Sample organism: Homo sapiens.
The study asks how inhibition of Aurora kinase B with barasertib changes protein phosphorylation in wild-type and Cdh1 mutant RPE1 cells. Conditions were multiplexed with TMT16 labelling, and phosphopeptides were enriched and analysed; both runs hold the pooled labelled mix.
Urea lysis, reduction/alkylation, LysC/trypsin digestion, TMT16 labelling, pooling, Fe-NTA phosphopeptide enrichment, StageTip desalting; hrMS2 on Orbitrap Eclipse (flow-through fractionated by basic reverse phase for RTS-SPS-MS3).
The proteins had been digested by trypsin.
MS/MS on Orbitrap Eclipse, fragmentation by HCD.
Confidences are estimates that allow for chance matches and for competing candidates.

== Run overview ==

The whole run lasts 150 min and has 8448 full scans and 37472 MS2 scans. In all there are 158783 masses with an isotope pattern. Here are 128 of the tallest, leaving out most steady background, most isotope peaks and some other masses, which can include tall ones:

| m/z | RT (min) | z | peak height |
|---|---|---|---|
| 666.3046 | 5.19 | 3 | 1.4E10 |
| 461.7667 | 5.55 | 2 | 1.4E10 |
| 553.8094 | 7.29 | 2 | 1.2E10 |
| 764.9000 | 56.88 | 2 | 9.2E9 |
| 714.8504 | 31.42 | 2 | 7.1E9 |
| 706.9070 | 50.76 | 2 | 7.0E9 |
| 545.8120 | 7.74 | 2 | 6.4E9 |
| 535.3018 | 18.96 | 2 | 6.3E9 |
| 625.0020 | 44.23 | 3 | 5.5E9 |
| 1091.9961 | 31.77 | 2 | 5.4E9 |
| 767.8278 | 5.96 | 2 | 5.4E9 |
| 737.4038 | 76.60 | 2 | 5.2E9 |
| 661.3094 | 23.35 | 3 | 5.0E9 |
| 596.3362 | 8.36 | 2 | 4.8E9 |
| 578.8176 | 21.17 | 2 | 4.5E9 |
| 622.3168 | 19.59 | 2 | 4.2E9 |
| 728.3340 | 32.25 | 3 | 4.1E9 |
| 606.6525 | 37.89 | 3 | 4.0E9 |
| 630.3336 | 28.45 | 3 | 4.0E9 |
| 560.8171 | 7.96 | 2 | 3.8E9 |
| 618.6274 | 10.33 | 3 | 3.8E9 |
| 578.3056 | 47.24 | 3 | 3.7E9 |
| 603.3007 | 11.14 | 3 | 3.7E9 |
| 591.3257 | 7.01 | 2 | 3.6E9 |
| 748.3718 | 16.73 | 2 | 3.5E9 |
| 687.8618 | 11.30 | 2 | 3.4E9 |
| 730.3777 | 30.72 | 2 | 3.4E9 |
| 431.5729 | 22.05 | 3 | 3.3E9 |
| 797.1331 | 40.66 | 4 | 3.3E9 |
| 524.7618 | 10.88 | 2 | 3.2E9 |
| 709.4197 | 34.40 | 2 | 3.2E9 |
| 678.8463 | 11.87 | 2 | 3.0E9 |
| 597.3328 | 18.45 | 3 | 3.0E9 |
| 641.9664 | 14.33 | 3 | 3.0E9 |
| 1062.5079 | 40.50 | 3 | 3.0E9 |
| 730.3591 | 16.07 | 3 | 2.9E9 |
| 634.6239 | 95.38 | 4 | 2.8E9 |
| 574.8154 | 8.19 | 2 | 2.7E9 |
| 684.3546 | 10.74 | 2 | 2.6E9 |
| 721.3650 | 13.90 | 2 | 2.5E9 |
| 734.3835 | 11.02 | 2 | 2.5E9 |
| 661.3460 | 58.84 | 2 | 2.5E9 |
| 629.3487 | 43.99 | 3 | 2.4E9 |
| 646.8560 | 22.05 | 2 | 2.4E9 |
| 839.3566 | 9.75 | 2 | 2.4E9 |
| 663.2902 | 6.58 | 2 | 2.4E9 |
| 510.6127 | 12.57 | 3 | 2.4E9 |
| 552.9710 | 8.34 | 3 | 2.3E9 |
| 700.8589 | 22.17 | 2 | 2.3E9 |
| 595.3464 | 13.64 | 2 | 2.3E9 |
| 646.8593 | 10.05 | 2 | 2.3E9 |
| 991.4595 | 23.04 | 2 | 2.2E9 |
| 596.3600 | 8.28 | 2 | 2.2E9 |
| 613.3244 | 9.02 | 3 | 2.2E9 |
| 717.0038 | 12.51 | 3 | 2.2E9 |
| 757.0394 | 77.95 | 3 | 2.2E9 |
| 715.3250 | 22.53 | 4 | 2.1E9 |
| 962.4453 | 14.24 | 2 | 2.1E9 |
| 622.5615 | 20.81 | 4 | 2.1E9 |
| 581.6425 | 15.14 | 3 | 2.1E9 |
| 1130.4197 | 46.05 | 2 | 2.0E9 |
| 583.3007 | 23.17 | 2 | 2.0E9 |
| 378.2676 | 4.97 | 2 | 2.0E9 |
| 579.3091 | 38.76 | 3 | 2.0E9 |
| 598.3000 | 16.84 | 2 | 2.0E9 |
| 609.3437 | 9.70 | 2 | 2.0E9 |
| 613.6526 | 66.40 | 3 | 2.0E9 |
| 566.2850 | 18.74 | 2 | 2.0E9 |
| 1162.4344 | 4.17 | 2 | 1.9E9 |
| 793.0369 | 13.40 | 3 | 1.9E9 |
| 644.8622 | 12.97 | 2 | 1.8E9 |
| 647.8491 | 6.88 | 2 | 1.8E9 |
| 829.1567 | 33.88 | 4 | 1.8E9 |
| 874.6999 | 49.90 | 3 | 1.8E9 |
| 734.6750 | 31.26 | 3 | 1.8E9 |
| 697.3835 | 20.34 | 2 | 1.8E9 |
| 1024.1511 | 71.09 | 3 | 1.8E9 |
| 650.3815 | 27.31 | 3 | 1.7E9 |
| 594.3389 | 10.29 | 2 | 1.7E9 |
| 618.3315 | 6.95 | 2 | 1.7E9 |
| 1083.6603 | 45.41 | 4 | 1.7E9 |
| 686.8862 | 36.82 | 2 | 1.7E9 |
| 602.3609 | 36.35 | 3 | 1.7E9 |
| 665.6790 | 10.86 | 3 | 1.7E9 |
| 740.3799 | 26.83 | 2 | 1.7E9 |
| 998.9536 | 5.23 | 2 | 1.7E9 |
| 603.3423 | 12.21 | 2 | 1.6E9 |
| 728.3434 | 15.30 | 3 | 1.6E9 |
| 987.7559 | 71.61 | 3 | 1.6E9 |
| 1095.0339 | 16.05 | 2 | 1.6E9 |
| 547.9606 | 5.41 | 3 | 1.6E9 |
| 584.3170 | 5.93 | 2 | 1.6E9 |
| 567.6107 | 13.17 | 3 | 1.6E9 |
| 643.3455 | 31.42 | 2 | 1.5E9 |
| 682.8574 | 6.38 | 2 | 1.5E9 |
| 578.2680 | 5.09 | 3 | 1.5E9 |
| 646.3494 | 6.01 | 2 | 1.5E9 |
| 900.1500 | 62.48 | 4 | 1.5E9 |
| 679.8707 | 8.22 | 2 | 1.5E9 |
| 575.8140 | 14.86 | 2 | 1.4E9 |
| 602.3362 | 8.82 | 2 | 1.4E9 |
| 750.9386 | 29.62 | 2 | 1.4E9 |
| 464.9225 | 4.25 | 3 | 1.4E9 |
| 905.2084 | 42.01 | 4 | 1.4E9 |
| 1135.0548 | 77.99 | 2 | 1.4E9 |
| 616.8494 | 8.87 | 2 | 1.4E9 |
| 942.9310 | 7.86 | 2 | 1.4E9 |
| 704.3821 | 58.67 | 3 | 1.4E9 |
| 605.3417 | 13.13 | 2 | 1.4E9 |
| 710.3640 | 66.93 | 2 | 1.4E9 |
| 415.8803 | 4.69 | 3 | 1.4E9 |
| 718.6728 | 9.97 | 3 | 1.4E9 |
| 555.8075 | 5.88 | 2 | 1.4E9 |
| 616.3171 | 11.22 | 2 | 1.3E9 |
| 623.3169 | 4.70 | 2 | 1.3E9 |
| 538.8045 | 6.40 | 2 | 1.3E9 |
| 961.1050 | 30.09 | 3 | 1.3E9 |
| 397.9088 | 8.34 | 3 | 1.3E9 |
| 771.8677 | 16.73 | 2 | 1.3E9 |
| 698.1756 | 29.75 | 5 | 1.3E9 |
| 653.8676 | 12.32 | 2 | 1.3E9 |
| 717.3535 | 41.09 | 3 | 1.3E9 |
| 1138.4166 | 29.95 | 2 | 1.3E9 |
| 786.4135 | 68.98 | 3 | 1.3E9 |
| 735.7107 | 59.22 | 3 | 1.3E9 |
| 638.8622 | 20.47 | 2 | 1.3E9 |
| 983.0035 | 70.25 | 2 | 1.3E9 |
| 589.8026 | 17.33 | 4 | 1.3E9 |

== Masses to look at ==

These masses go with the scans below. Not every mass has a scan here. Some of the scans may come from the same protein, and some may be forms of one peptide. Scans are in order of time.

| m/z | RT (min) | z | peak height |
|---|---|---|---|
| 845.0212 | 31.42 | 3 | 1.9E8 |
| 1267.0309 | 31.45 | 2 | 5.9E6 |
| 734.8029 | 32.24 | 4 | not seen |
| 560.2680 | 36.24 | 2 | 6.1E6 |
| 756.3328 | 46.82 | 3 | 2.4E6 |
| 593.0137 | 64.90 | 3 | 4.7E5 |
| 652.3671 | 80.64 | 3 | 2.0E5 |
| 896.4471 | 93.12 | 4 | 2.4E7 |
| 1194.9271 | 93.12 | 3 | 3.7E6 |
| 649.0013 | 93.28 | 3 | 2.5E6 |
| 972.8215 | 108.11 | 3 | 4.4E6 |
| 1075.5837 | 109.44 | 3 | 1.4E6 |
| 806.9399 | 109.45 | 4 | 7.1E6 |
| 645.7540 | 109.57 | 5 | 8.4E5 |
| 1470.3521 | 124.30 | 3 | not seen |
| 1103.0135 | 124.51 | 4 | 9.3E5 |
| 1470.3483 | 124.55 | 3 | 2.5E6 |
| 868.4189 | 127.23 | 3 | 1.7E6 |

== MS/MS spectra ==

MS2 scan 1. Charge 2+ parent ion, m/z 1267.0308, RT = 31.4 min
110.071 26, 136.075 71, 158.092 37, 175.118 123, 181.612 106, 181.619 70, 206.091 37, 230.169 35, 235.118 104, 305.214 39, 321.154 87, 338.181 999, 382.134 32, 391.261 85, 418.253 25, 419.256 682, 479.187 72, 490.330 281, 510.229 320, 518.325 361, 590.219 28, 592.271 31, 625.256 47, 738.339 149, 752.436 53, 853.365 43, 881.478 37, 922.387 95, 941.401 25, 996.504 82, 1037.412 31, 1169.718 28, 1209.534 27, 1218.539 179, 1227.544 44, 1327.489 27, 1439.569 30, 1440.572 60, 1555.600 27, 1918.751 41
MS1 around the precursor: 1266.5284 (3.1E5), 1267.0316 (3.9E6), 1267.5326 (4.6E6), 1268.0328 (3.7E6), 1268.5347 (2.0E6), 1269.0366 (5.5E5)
Fragment matches: 175.118 y1 +R | 338.181 y2 +Y | 510.229 y4 +GD | 625.256 y5 +D | 738.339 y6 +I | 853.365 y7 +D | 419.256 b1 +[TMTpro]-N | 518.325 b2 +V | 752.436 b4 +PH | 881.478 b5 +E | 996.504 b6 +D | 158.092 y1-NH3 | 321.154 y2-NH3 | 922.387 y8-H3PO4 | 1037.412 y9-H3PO4 | 1439.569 y12-H3PO4 | 391.261 a1 | 490.330 a2 | 235.118 int PH | 382.134 int HED | 479.187 int PHED | 592.271 int PHEDI | 110.071 imm H | 136.075 imm Y | 305.214 tag ion
Ranking:
- [TMTpro]-NVPHEDIC[Carbamidomethyl]EDS[Phospho]DIDGDYR | 0.99
Source protein: Importin subunit alpha-3 (KPNA4, O00629)

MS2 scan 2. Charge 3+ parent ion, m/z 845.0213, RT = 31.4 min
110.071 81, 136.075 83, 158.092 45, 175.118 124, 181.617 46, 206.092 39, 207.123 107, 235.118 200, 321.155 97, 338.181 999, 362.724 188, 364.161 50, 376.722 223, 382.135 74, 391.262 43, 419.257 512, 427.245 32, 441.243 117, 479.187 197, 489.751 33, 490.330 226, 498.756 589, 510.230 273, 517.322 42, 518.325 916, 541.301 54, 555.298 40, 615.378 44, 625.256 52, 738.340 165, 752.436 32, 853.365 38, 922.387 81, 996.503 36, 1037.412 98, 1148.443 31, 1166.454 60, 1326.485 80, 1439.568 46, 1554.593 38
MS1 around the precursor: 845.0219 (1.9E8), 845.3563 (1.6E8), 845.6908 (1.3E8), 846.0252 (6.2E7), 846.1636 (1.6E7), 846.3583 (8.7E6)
The same neutral mass as scan 1, at another charge and at about the same time. The peaks in common include that scan's b4, b6, y1, y2, y4, y5, y6 and y7.
Fragment matches: 175.118 y1 +R | 338.181 y2 +Y | 510.230 y4 +GD | 625.256 y5 +D | 738.340 y6 +I | 853.365 y7 +D | 419.257 b1 +[TMTpro]-N | 518.325 b2 +V | 615.378 b3 +P | 752.436 b4 +H | 376.722 b4^2 | 441.243 b5^2 +E | 996.503 b6 +D | 498.756 b6^2 | 555.298 b7^2 +I | 158.092 y1-NH3 | 321.155 y2-NH3 | 922.387 y8-H3PO4 | 1037.412 y9-H3PO4 | 1166.454 y10-H3PO4 | 1326.485 y11-H3PO4 | 1439.568 y12-H3PO4 | 1554.593 y13-H3PO4 | 489.751 b6-H2O^2 | 391.262 a1 | 490.330 a2 | 207.123 int PH-CO | 235.118 int PH | 364.161 int PHE | 382.135 int HED | 479.187 int PHED | 110.071 imm H | 136.075 imm Y
Ranking:
- [TMTpro]-NVPHEDIC[Carbamidomethyl]EDS[Phospho]DIDGDYR | 0.99
Source protein: Importin subunit alpha-3 (KPNA4, O00629)

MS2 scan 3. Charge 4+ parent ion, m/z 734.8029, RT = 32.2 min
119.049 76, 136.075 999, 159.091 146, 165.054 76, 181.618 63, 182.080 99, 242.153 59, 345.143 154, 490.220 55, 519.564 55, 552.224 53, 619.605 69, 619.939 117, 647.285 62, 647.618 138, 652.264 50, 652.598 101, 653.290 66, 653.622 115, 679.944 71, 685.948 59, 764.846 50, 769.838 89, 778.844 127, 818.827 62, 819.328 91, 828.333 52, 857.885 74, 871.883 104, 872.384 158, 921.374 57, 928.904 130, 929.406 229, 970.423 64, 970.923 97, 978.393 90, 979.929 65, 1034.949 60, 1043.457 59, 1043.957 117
Fragment matches: 182.080 y1 +Y | 345.143 y2 +Y | 647.285 b8^2 | 552.224 b11^3 +NC[Carbamidomethyl]S | 652.264 b13^3 +WN | 685.948 b14^3 +T | 778.844 b11-H3PO4^2 | 818.827 b11-H2O^2 | 819.328 b11-NH3^2 | 871.883 b12-H3PO4^2 | 928.904 b13-H3PO4^2 | 1043.457 b15-H3PO4^2 | 136.075 imm Y | 159.091 imm W | 652.598 b13^3 iso1 | 872.384 b12-H3PO4^2 iso1 | 929.406 b13-H3PO4^2 iso1 | 1043.957 b15-H3PO4^2 iso1
Ranking:
- [TMTpro]-S[Phospho]HSDNDRPNC[Carbamidomethyl]SWNTQYSSAYY | 0.35
- [TMTpro]-SHSDNDRPNC[Carbamidomethyl]S[Phospho]WNTQYSSAYY | 0.30
- [TMTpro]-SHS[Phospho]DNDRPNC[Carbamidomethyl]SWNTQYSSAYY | 0.25
The doubt is over which residue is modified.
Source protein: Isoform 3 of Serine/arginine-rich splicing factor 10 (SRSF10, O75494-3)

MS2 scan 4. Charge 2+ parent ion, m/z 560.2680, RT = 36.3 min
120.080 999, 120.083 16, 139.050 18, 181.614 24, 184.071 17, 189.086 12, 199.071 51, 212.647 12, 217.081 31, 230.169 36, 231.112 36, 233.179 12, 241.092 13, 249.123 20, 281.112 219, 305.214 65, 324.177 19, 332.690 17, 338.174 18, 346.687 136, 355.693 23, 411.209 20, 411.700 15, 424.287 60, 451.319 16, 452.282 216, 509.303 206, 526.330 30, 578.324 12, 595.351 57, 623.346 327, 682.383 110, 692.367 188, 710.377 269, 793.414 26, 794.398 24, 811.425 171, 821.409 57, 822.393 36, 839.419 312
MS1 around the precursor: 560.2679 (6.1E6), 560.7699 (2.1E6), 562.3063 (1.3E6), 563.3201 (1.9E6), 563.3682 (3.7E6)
Fragment matches: nothing assigned
Ranking: none found

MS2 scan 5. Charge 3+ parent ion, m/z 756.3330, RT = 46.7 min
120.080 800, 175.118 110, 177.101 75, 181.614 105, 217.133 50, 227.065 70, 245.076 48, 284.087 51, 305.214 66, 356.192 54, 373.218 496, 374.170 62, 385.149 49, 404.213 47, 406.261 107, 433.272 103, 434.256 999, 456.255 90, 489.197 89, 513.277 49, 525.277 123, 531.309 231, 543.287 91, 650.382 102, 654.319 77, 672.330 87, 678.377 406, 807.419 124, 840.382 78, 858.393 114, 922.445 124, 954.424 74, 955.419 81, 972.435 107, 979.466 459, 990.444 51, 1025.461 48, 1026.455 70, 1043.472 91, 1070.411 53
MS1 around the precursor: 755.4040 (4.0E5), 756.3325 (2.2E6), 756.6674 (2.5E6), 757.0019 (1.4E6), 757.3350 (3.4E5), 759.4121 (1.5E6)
Fragment matches: 175.118 y1 +R | 373.218 y3 +PT | 1070.411 y9 | 434.256 b1 +[TMTpro]-E | 531.309 b2 +P | 678.377 b3 +F | 807.419 b4 +E | 922.445 b5 +D | 979.466 b6 +G | 356.192 y3-NH3 | 456.255 y4-H3PO4 | 543.287 y5-H3PO4 | 672.330 y6-H3PO4 | 858.393 y8-H3PO4 | 972.435 y9-H3PO4 | 1043.472 y10-H3PO4 | 406.261 a1 | 650.382 a3 | 227.065 int ED-H2O | 245.076 int ED | 374.170 int PFE | 489.197 int PFED | 120.080 imm F | 305.214 tag ion
Ranking:
- [TMTpro]-EPFEDGFANGEEST[Phospho]PTR | 0.90
- [TMTpro]-EPFEDGFANGEES[Phospho]TPTR | 0.05
The doubt is over which residue is modified.
Source protein: Solute carrier family 12 member 2 (SLC12A2, P55011)

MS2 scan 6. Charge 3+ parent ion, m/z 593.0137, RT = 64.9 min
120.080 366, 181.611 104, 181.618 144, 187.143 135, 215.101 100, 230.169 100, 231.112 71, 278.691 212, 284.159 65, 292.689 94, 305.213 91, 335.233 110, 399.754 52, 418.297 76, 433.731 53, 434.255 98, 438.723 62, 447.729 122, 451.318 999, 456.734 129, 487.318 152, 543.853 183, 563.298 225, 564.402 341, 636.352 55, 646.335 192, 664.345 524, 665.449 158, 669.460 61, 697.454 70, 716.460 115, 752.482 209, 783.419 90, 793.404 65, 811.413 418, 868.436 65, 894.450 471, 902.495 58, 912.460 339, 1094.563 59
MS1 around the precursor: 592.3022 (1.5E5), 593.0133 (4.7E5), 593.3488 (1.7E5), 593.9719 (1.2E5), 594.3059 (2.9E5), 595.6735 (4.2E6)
Fragment matches: 451.318 y1 +K[TMTpro] | 564.402 y2 +I | 665.449 y3 +T | 752.482 y4 +S | 434.255 b1 +[TMTpro]-E | 563.298 b2 +E | 664.345 b3 +T | 811.413 b4 +F | 912.460 b5 +T | 646.335 b3-H2O | 793.404 b4-H2O | 894.450 b5-H2O | 1094.563 b7-H2O | 636.352 a3 | 783.419 a4 | 120.080 imm F | 305.213 tag ion
Ranking:
- [TMTpro]-EETFTLSTIK[TMTpro] | 0.99
Source protein: Coatomer subunit gamma-1 (COPG1, Q9Y678)

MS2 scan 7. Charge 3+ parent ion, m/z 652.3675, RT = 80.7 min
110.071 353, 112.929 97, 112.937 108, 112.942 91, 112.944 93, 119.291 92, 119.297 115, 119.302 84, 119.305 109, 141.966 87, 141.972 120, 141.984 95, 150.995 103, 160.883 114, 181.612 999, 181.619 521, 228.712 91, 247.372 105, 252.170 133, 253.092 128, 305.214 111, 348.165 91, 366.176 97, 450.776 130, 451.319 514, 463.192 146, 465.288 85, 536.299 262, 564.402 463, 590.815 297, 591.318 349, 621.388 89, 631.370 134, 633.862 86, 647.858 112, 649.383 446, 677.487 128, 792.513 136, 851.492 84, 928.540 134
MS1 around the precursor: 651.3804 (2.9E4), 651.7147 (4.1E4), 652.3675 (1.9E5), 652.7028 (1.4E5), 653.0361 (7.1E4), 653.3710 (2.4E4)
Fragment matches: 451.319 y1 +K[TMTpro] | 564.402 y2 +I | 677.487 y3 +I | 792.513 y4 +D | 465.288 y5^2 +H | 536.299 b3 +[TMTpro]-SGS | 649.383 b4 +L | 631.370 b4-H2O | 928.540 b7-H3PO4 | 590.815 b9-H3PO4^2 | 621.388 a4 | 366.176 int LHD | 110.071 imm H | 305.214 tag ion | 591.318 b9-H3PO4^2 iso1
Ranking:
- [TMTpro]-SGSLPS[Phospho]LHDIIK[TMTpro] | 0.99
Source protein: SUN domain-containing ossification factor (SUCO, Q9UBS9)

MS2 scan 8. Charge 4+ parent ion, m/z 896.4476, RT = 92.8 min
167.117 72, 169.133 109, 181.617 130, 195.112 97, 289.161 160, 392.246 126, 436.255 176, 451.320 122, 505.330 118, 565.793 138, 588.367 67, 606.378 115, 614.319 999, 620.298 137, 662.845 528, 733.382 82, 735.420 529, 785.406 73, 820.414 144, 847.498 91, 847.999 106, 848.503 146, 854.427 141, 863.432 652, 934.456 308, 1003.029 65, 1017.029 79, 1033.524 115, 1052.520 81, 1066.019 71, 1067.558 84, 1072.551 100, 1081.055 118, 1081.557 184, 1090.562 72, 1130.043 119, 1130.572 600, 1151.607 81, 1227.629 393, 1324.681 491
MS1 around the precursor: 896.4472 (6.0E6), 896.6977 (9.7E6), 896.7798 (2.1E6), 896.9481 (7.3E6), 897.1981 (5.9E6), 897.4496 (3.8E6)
Fragment matches: 289.161 y2 +NR | 620.298 y5 +TTE | 733.382 y6 +L | 820.414 y7 +S | 934.456 y8 +N | 1033.524 y9 +V | 1130.572 y10 +P | 565.793 y10^2 | 1227.629 y11 +P | 614.319 y11^2 | 1324.681 y12 +P | 662.845 y12^2 | 392.246 b1 +[TMTpro]-S | 505.330 b2 +L | 606.378 b3 +T | 735.420 b4 +E | 848.503 b5 +I | 1151.607 b8 +STD | 785.406 b11^2 +FDR | 1066.019 b16^2 | 1130.043 b17^2 +Q | 588.367 b3-H2O | 863.432 b13-H3PO4^2 | 1017.029 b16-H3PO4^2 | 1081.055 b17-H3PO4^2 | 167.117 int PP-CO | 195.112 int PP | 436.255 int PPLQ | 1081.557 b17-H3PO4^2 iso1
Ranking:
- [TMTpro]-SLTEISTDFDRSS[Phospho]PPLQPPPVNSLTTENR | 0.80
- [TMTpro]-SLTEISTDFDRS[Phospho]SPPLQPPPVNSLTTENR | 0.15
The doubt is over which residue is modified.
Source protein: Ubiquitin carboxyl-terminal hydrolase CYLD (CYLD, Q9NQC7)

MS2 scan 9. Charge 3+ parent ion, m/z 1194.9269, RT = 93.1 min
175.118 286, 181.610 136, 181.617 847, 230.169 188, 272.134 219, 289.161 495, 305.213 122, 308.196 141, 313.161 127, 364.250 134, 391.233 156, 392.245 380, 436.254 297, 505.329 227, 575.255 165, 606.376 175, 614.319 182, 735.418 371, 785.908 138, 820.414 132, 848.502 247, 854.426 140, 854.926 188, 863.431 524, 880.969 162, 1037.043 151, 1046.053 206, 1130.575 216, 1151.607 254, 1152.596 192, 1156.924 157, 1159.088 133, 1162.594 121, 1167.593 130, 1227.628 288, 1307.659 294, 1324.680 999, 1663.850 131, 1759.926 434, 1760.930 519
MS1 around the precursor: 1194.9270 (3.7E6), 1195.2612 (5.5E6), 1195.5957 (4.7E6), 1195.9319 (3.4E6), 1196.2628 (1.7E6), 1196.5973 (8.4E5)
Fragment matches: 175.118 y1 +R | 289.161 y2 +N | 820.414 y7 | 1130.575 y10 +PVN | 1227.628 y11 +P | 614.319 y11^2 | 1324.680 y12 +P | 1759.926 y16 | 392.245 b1 +[TMTpro]-S | 505.329 b2 +L | 606.376 b3 +T | 735.418 b4 +E | 848.502 b5 +I | 1151.607 b8 +STD | 272.134 y2-NH3 | 1307.659 y12-NH3 | 1167.593 y21-H3PO4^2 | 863.431 b13-H3PO4^2 | 364.250 a1 | 308.196 int PPL | 391.233 int PPPV | 436.254 int PPLQ | 305.213 tag ion | 1760.930 y16 iso1
Ranking:
- [TMTpro]-SLTEISTDFDRSS[Phospho]PPLQPPPVNSLTTENR | 0.85
- [TMTpro]-SLTEISTDFDRS[Phospho]SPPLQPPPVNSLTTENR | 0.05
The doubt is over which residue is modified.
Source protein: Ubiquitin carboxyl-terminal hydrolase CYLD (CYLD, Q9NQC7)

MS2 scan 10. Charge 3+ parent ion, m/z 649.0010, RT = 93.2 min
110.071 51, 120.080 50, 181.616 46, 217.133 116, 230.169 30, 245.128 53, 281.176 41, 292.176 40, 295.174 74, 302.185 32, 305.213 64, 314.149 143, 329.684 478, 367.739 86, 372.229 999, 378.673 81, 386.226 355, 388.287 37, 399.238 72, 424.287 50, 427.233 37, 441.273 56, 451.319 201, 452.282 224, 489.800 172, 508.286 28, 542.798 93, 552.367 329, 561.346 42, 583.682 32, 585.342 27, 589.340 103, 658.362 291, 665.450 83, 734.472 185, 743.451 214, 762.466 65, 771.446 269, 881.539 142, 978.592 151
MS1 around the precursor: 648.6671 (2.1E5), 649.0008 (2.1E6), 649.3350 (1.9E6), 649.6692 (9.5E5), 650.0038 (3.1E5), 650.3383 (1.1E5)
Fragment matches: 451.319 y1 +K[TMTpro] | 552.367 y2 +T | 665.450 y3 +L | 452.282 b1 +[TMTpro]-F | 589.340 b2 +H | 295.174 b2^2 | 378.673 b3^2 +S[Phospho] | 734.472 y4-H3PO4 | 367.739 y4-H3PO4^2 | 881.539 y5-H3PO4 | 441.273 y5-H3PO4^2 | 978.592 y6-H3PO4 | 489.800 y6-H3PO4^2 | 658.362 b3-H3PO4 | 329.684 b3-H3PO4^2 | 771.446 b4-H3PO4 | 386.226 b4-H3PO4^2 | 508.286 b6-H3PO4^2 | 424.287 a1 | 561.346 a2 | 217.133 int PF-CO | 245.128 int PF | 110.071 imm H | 120.080 imm F | 305.213 tag ion
Ranking:
- [TMTpro]-FHS[Phospho]LPFS[Phospho]LTK[TMTpro] | 0.99
Source protein: Ubiquitin carboxyl-terminal hydrolase CYLD (CYLD, Q9NQC7)

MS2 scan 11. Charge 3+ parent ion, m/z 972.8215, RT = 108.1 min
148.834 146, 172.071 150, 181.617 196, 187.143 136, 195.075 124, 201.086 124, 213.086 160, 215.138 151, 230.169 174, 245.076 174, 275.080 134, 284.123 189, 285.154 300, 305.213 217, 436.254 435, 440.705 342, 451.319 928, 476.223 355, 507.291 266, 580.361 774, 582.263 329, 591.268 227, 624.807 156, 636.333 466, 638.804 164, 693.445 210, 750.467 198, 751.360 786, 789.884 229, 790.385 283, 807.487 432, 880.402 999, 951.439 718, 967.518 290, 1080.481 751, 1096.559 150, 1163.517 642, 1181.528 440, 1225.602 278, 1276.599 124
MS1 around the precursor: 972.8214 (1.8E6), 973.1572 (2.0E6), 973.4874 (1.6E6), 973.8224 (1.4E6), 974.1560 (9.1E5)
Fragment matches: 451.319 y1 +K[TMTpro] | 580.361 y2 +E | 693.445 y3 +L | 750.467 y4 +G | 807.487 y5 +G | 967.518 y6 +C[Carbamidomethyl] | 1096.559 y7 +E | 1225.602 y8 +E | 436.254 b1 +[TMTpro]-M | 507.291 b2 +A | 636.333 b3 +E | 751.360 b4 +D | 880.402 b5 +E | 951.439 b6 +A | 1080.481 b7 +E | 1181.528 b8 +T | 1163.517 b8-H2O | 1276.599 b9-H2O | 172.071 int GN | 187.143 int TI-CO | 201.086 int AE | 215.138 int TI | 245.076 int ED | 275.080 int C[Carbamidomethyl]GG | 285.154 int IGN | 305.213 tag ion
Ranking:
- [TMTpro]-MAEDEAETIGNLIEEC[Carbamidomethyl]GGLEK[TMTpro] | 0.99
Source protein: Importin subunit alpha-3 (KPNA4, O00629)

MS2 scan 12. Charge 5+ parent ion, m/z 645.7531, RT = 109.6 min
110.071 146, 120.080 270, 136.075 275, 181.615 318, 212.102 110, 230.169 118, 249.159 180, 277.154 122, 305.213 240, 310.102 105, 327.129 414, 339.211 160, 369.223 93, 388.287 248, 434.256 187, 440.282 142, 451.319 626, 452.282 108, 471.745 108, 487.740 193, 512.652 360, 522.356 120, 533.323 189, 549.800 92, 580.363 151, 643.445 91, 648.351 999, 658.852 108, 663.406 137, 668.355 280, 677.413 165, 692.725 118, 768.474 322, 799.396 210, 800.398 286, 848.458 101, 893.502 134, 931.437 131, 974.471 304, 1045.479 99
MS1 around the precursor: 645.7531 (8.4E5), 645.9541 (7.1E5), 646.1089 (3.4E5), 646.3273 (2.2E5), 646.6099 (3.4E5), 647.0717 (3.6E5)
Fragment matches: 451.319 y1 +K[TMTpro] | 580.363 y2 +E | 677.413 y3 +P | 339.211 y3^2 | 434.256 b1 +[TMTpro]-E | 533.323 b2 +V | 648.351 b3 +D | 974.471 b6 +PND | 893.502 y5-H3PO4 | 663.406 y6-H3PO4^2 | 768.474 y8-H3PO4^2 | 212.102 int PN | 249.159 int LY-CO | 277.154 int LY | 327.129 int DPN | 643.445 int PLK[TMTpro] | 120.080 imm F | 136.075 imm Y | 305.213 tag ion
Ranking:
- [TMTpro]-EVDPNDLYIVEPLK[TMTpro]FS[Phospho]PEK[TMTpro] | 0.99
Source protein: SUN domain-containing ossification factor (SUCO, Q9UBS9)

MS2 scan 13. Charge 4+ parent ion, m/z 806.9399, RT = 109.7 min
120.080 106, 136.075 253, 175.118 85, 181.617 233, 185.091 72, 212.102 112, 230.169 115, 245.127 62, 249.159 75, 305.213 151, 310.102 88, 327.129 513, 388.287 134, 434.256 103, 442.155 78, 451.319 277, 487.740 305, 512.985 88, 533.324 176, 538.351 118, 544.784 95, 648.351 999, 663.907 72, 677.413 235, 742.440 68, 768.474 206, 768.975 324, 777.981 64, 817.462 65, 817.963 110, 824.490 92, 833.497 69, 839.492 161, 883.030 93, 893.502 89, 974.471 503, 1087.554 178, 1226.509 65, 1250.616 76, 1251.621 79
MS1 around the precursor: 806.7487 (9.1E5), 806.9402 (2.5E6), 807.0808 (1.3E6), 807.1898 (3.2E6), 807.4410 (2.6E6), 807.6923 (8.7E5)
The same neutral mass as scan 12, in a different charge state and at about the same time. Shared peaks include scan 12's b1, b2, b3, b6, y1 and y3.
Fragment matches: 451.319 y1 +K[TMTpro] | 677.413 y3 +PE | 817.462 y8^2 | 434.256 b1 +[TMTpro]-E | 533.324 b2 +V | 648.351 b3 +D | 974.471 b6 +PND | 1087.554 b7 +L | 1250.616 b8 +Y | 893.502 y5-H3PO4 | 768.474 y8-H3PO4^2 | 212.102 int PN | 327.129 int DPN | 442.155 int DPND | 120.080 imm F | 136.075 imm Y | 305.213 tag ion | 768.975 y8-H3PO4^2 iso1 | 817.963 y8^2 iso1 | 1251.621 b8 iso1
Ranking:
- [TMTpro]-EVDPNDLYIVEPLK[TMTpro]FS[Phospho]PEK[TMTpro] | 0.99
Source protein: SUN domain-containing ossification factor (SUCO, Q9UBS9)

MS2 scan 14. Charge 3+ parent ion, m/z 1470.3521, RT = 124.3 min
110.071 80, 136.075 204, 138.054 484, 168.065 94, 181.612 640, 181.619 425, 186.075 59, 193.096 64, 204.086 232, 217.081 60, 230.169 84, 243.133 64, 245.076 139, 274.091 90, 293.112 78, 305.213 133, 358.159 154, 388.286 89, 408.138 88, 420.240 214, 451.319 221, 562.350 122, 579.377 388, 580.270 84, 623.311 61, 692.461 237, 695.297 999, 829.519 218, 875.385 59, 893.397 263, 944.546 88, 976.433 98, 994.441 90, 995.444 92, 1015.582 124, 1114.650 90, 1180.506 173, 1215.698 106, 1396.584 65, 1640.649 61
Fragment matches: 451.319 y1 +K[TMTpro] | 579.377 y2 +Q | 692.461 y3 +I | 829.519 y4 +H | 944.546 y5 +D | 1015.582 y6 +A | 1114.650 y7 +V | 1215.698 y8 +T | 420.240 b1 +[TMTpro]-D | 580.270 b2 +C[Carbamidomethyl] | 695.297 b3 +D | 893.397 b5 +PT | 994.441 b6 +T | 1180.506 b8 +GE | 1396.584 b10 +TD | 1640.649 b12 +DE | 562.350 y2-NH3 | 875.385 b5-H2O | 976.433 b6-H2O | 217.081 int TD | 243.133 int LE | 245.076 int DE | 293.112 int YE | 358.159 int LED | 408.138 int YED | 110.071 imm H | 136.075 imm Y | 305.213 tag ion | 995.444 b6 iso1
Ranking:
- [TMTpro]-DC[Carbamidomethyl]DPTTGETDDEGYEDEYVLEDLEVTVADHIQK[TMTpro] | 0.99
Source protein: Coatomer subunit gamma-1 (COPG1, Q9Y678)

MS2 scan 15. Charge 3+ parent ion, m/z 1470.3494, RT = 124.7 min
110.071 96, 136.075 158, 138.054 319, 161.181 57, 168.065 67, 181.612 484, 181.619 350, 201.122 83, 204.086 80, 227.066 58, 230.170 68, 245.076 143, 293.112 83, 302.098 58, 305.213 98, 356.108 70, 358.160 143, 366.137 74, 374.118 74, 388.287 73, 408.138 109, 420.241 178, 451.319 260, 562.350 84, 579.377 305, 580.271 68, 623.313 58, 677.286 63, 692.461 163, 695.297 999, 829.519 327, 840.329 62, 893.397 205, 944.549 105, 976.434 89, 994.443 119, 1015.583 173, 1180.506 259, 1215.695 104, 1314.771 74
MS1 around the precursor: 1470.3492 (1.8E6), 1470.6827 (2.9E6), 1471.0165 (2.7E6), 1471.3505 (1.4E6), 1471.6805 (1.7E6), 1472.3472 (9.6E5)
The same precursor as scan 14 and at about the same time. Shared peaks include that scan's b8, y1, y2, y3, y4, y5, y6 and y8.
Fragment matches: 451.319 y1 +K[TMTpro] | 579.377 y2 +Q | 692.461 y3 +I | 829.519 y4 +H | 944.549 y5 +D | 1015.583 y6 +A | 1215.695 y8 +TV | 1314.771 y9 +V | 420.241 b1 +[TMTpro]-D | 580.271 b2 +C[Carbamidomethyl] | 695.297 b3 +D | 893.397 b5 +PT | 994.443 b6 +T | 1180.506 b8 +GE | 562.350 y2-NH3 | 677.286 b3-H2O | 976.434 b6-H2O | 201.122 int VT | 227.066 int DE-H2O | 245.076 int DE | 293.112 int YE | 302.098 int DEG | 356.108 int EDE-H2O | 358.160 int LED | 374.118 int EDE | 408.138 int YED | 110.071 imm H | 136.075 imm Y | 305.213 tag ion
Ranking:
- [TMTpro]-DC[Carbamidomethyl]DPTTGETDDEGYEDEYVLEDLEVTVADHIQK[TMTpro] | 0.90
Source protein: Coatomer subunit gamma-1 (COPG1, Q9Y678)

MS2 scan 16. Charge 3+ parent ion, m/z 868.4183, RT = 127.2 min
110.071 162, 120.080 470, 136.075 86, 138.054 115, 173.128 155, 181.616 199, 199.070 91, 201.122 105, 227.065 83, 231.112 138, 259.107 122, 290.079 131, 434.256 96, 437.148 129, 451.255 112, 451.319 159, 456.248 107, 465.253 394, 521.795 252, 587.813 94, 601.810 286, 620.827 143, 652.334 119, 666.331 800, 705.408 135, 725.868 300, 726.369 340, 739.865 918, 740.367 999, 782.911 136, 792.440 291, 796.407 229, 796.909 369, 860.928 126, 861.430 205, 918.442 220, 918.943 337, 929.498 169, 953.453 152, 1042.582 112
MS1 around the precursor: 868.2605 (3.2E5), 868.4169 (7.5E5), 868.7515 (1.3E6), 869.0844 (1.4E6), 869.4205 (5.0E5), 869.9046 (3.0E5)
Fragment matches: 434.256 b1 +[TMTpro]-E | 705.408 b4 +TGL | 792.440 b5 +S | 929.498 b6 +H | 465.253 b6^2 | 1042.582 b7 +L | 521.795 b7^2 | 601.810 b8^2 +C[Carbamidomethyl] | 666.331 b9^2 +E | 739.865 b10^2 +F | 796.407 b11^2 +I | 860.928 b12^2 +E | 918.442 b13^2 +D | 456.248 b6-H2O^2 | 173.128 int LS-CO | 201.122 int LS | 290.079 int C[Carbamidomethyl]E | 437.148 int C[Carbamidomethyl]EF | 110.071 imm H | 120.080 imm F | 740.367 b10^2 iso1 | 796.909 b11^2 iso1 | 861.430 b12^2 iso1 | 918.943 b13^2 iso1
Ranking:
- [TMTpro]-ETGLSHLC[Carbamidomethyl]EFIEDC[Carbamidomethyl]EFTVL | 0.99
Source protein: Coatomer subunit gamma-1 (COPG1, Q9Y678)

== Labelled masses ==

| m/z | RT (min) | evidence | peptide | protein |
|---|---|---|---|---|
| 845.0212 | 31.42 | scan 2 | [TMTpro]-NVPHEDIC[Carbamidomethyl]EDS[Phospho]DIDGDYR | KPNA4 |
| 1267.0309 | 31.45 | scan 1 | [TMTpro]-NVPHEDIC[Carbamidomethyl]EDS[Phospho]DIDGDYR | KPNA4 |
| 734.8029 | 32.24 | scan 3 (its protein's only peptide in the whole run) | [TMTpro]-S[Phospho]HSDNDRPNC[Carbamidomethyl]SWNTQYSSAYY (site uncertain) | SRSF10 (rests on one peptide) |
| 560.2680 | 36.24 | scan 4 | unlabelled | - |
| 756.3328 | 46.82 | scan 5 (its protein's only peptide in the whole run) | [TMTpro]-EPFEDGFANGEEST[Phospho]PTR (site uncertain) | SLC12A2 (rests on one peptide) |
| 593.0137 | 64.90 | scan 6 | [TMTpro]-EETFTLSTIK[TMTpro] | COPG1 |
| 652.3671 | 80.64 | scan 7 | [TMTpro]-SGSLPS[Phospho]LHDIIK[TMTpro] | SUCO |
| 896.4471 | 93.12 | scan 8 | [TMTpro]-SLTEISTDFDRSS[Phospho]PPLQPPPVNSLTTENR (site uncertain) | CYLD |
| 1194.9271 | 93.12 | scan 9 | [TMTpro]-SLTEISTDFDRSS[Phospho]PPLQPPPVNSLTTENR (site uncertain) | CYLD |
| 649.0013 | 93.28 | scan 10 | [TMTpro]-FHS[Phospho]LPFS[Phospho]LTK[TMTpro] | CYLD |
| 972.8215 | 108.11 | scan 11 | [TMTpro]-MAEDEAETIGNLIEEC[Carbamidomethyl]GGLEK[TMTpro] | KPNA4 |
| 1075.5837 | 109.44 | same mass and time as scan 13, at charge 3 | [TMTpro]-EVDPNDLYIVEPLK[TMTpro]FS[Phospho]PEK[TMTpro] | SUCO |
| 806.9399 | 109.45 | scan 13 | [TMTpro]-EVDPNDLYIVEPLK[TMTpro]FS[Phospho]PEK[TMTpro] | SUCO |
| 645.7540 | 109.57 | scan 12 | [TMTpro]-EVDPNDLYIVEPLK[TMTpro]FS[Phospho]PEK[TMTpro] | SUCO |
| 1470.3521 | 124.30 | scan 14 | [TMTpro]-DC[Carbamidomethyl]DPTTGETDDEGYEDEYVLEDLEVTVADHIQK[TMTpro] | COPG1 |
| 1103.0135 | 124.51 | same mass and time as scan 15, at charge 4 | [TMTpro]-DC[Carbamidomethyl]DPTTGETDDEGYEDEYVLEDLEVTVADHIQK[TMTpro] | COPG1 |
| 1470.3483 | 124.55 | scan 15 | [TMTpro]-DC[Carbamidomethyl]DPTTGETDDEGYEDEYVLEDLEVTVADHIQK[TMTpro] | COPG1 |
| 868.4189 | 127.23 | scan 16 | [TMTpro]-ETGLSHLC[Carbamidomethyl]EFIEDC[Carbamidomethyl]EFTVL | COPG1 |

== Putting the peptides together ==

- Scans 1, 2 and 11: 2 peptides of Importin subunit alpha-3 (KPNA4, O00629). These scans cover residues 50-67 and 441-461 of its 521 residues.
- Scans 6, 14, 15 and 16: 3 peptides of Coatomer subunit gamma-1 (COPG1, Q9Y678). These scans cover residues 433-451, 734-766 and 786-795 of its 874 residues.
- Scans 7, 12 and 13: 2 peptides of SUN domain-containing ossification factor (SUCO, Q9UBS9). These scans cover residues 1088-1106 and 1224-1235 of its 1254 residues.
- Scans 8, 9 and 10: 2 peptides of Ubiquitin carboxyl-terminal hydrolase CYLD (CYLD, Q9NQC7). These scans cover residues 387-425 of its 956 residues.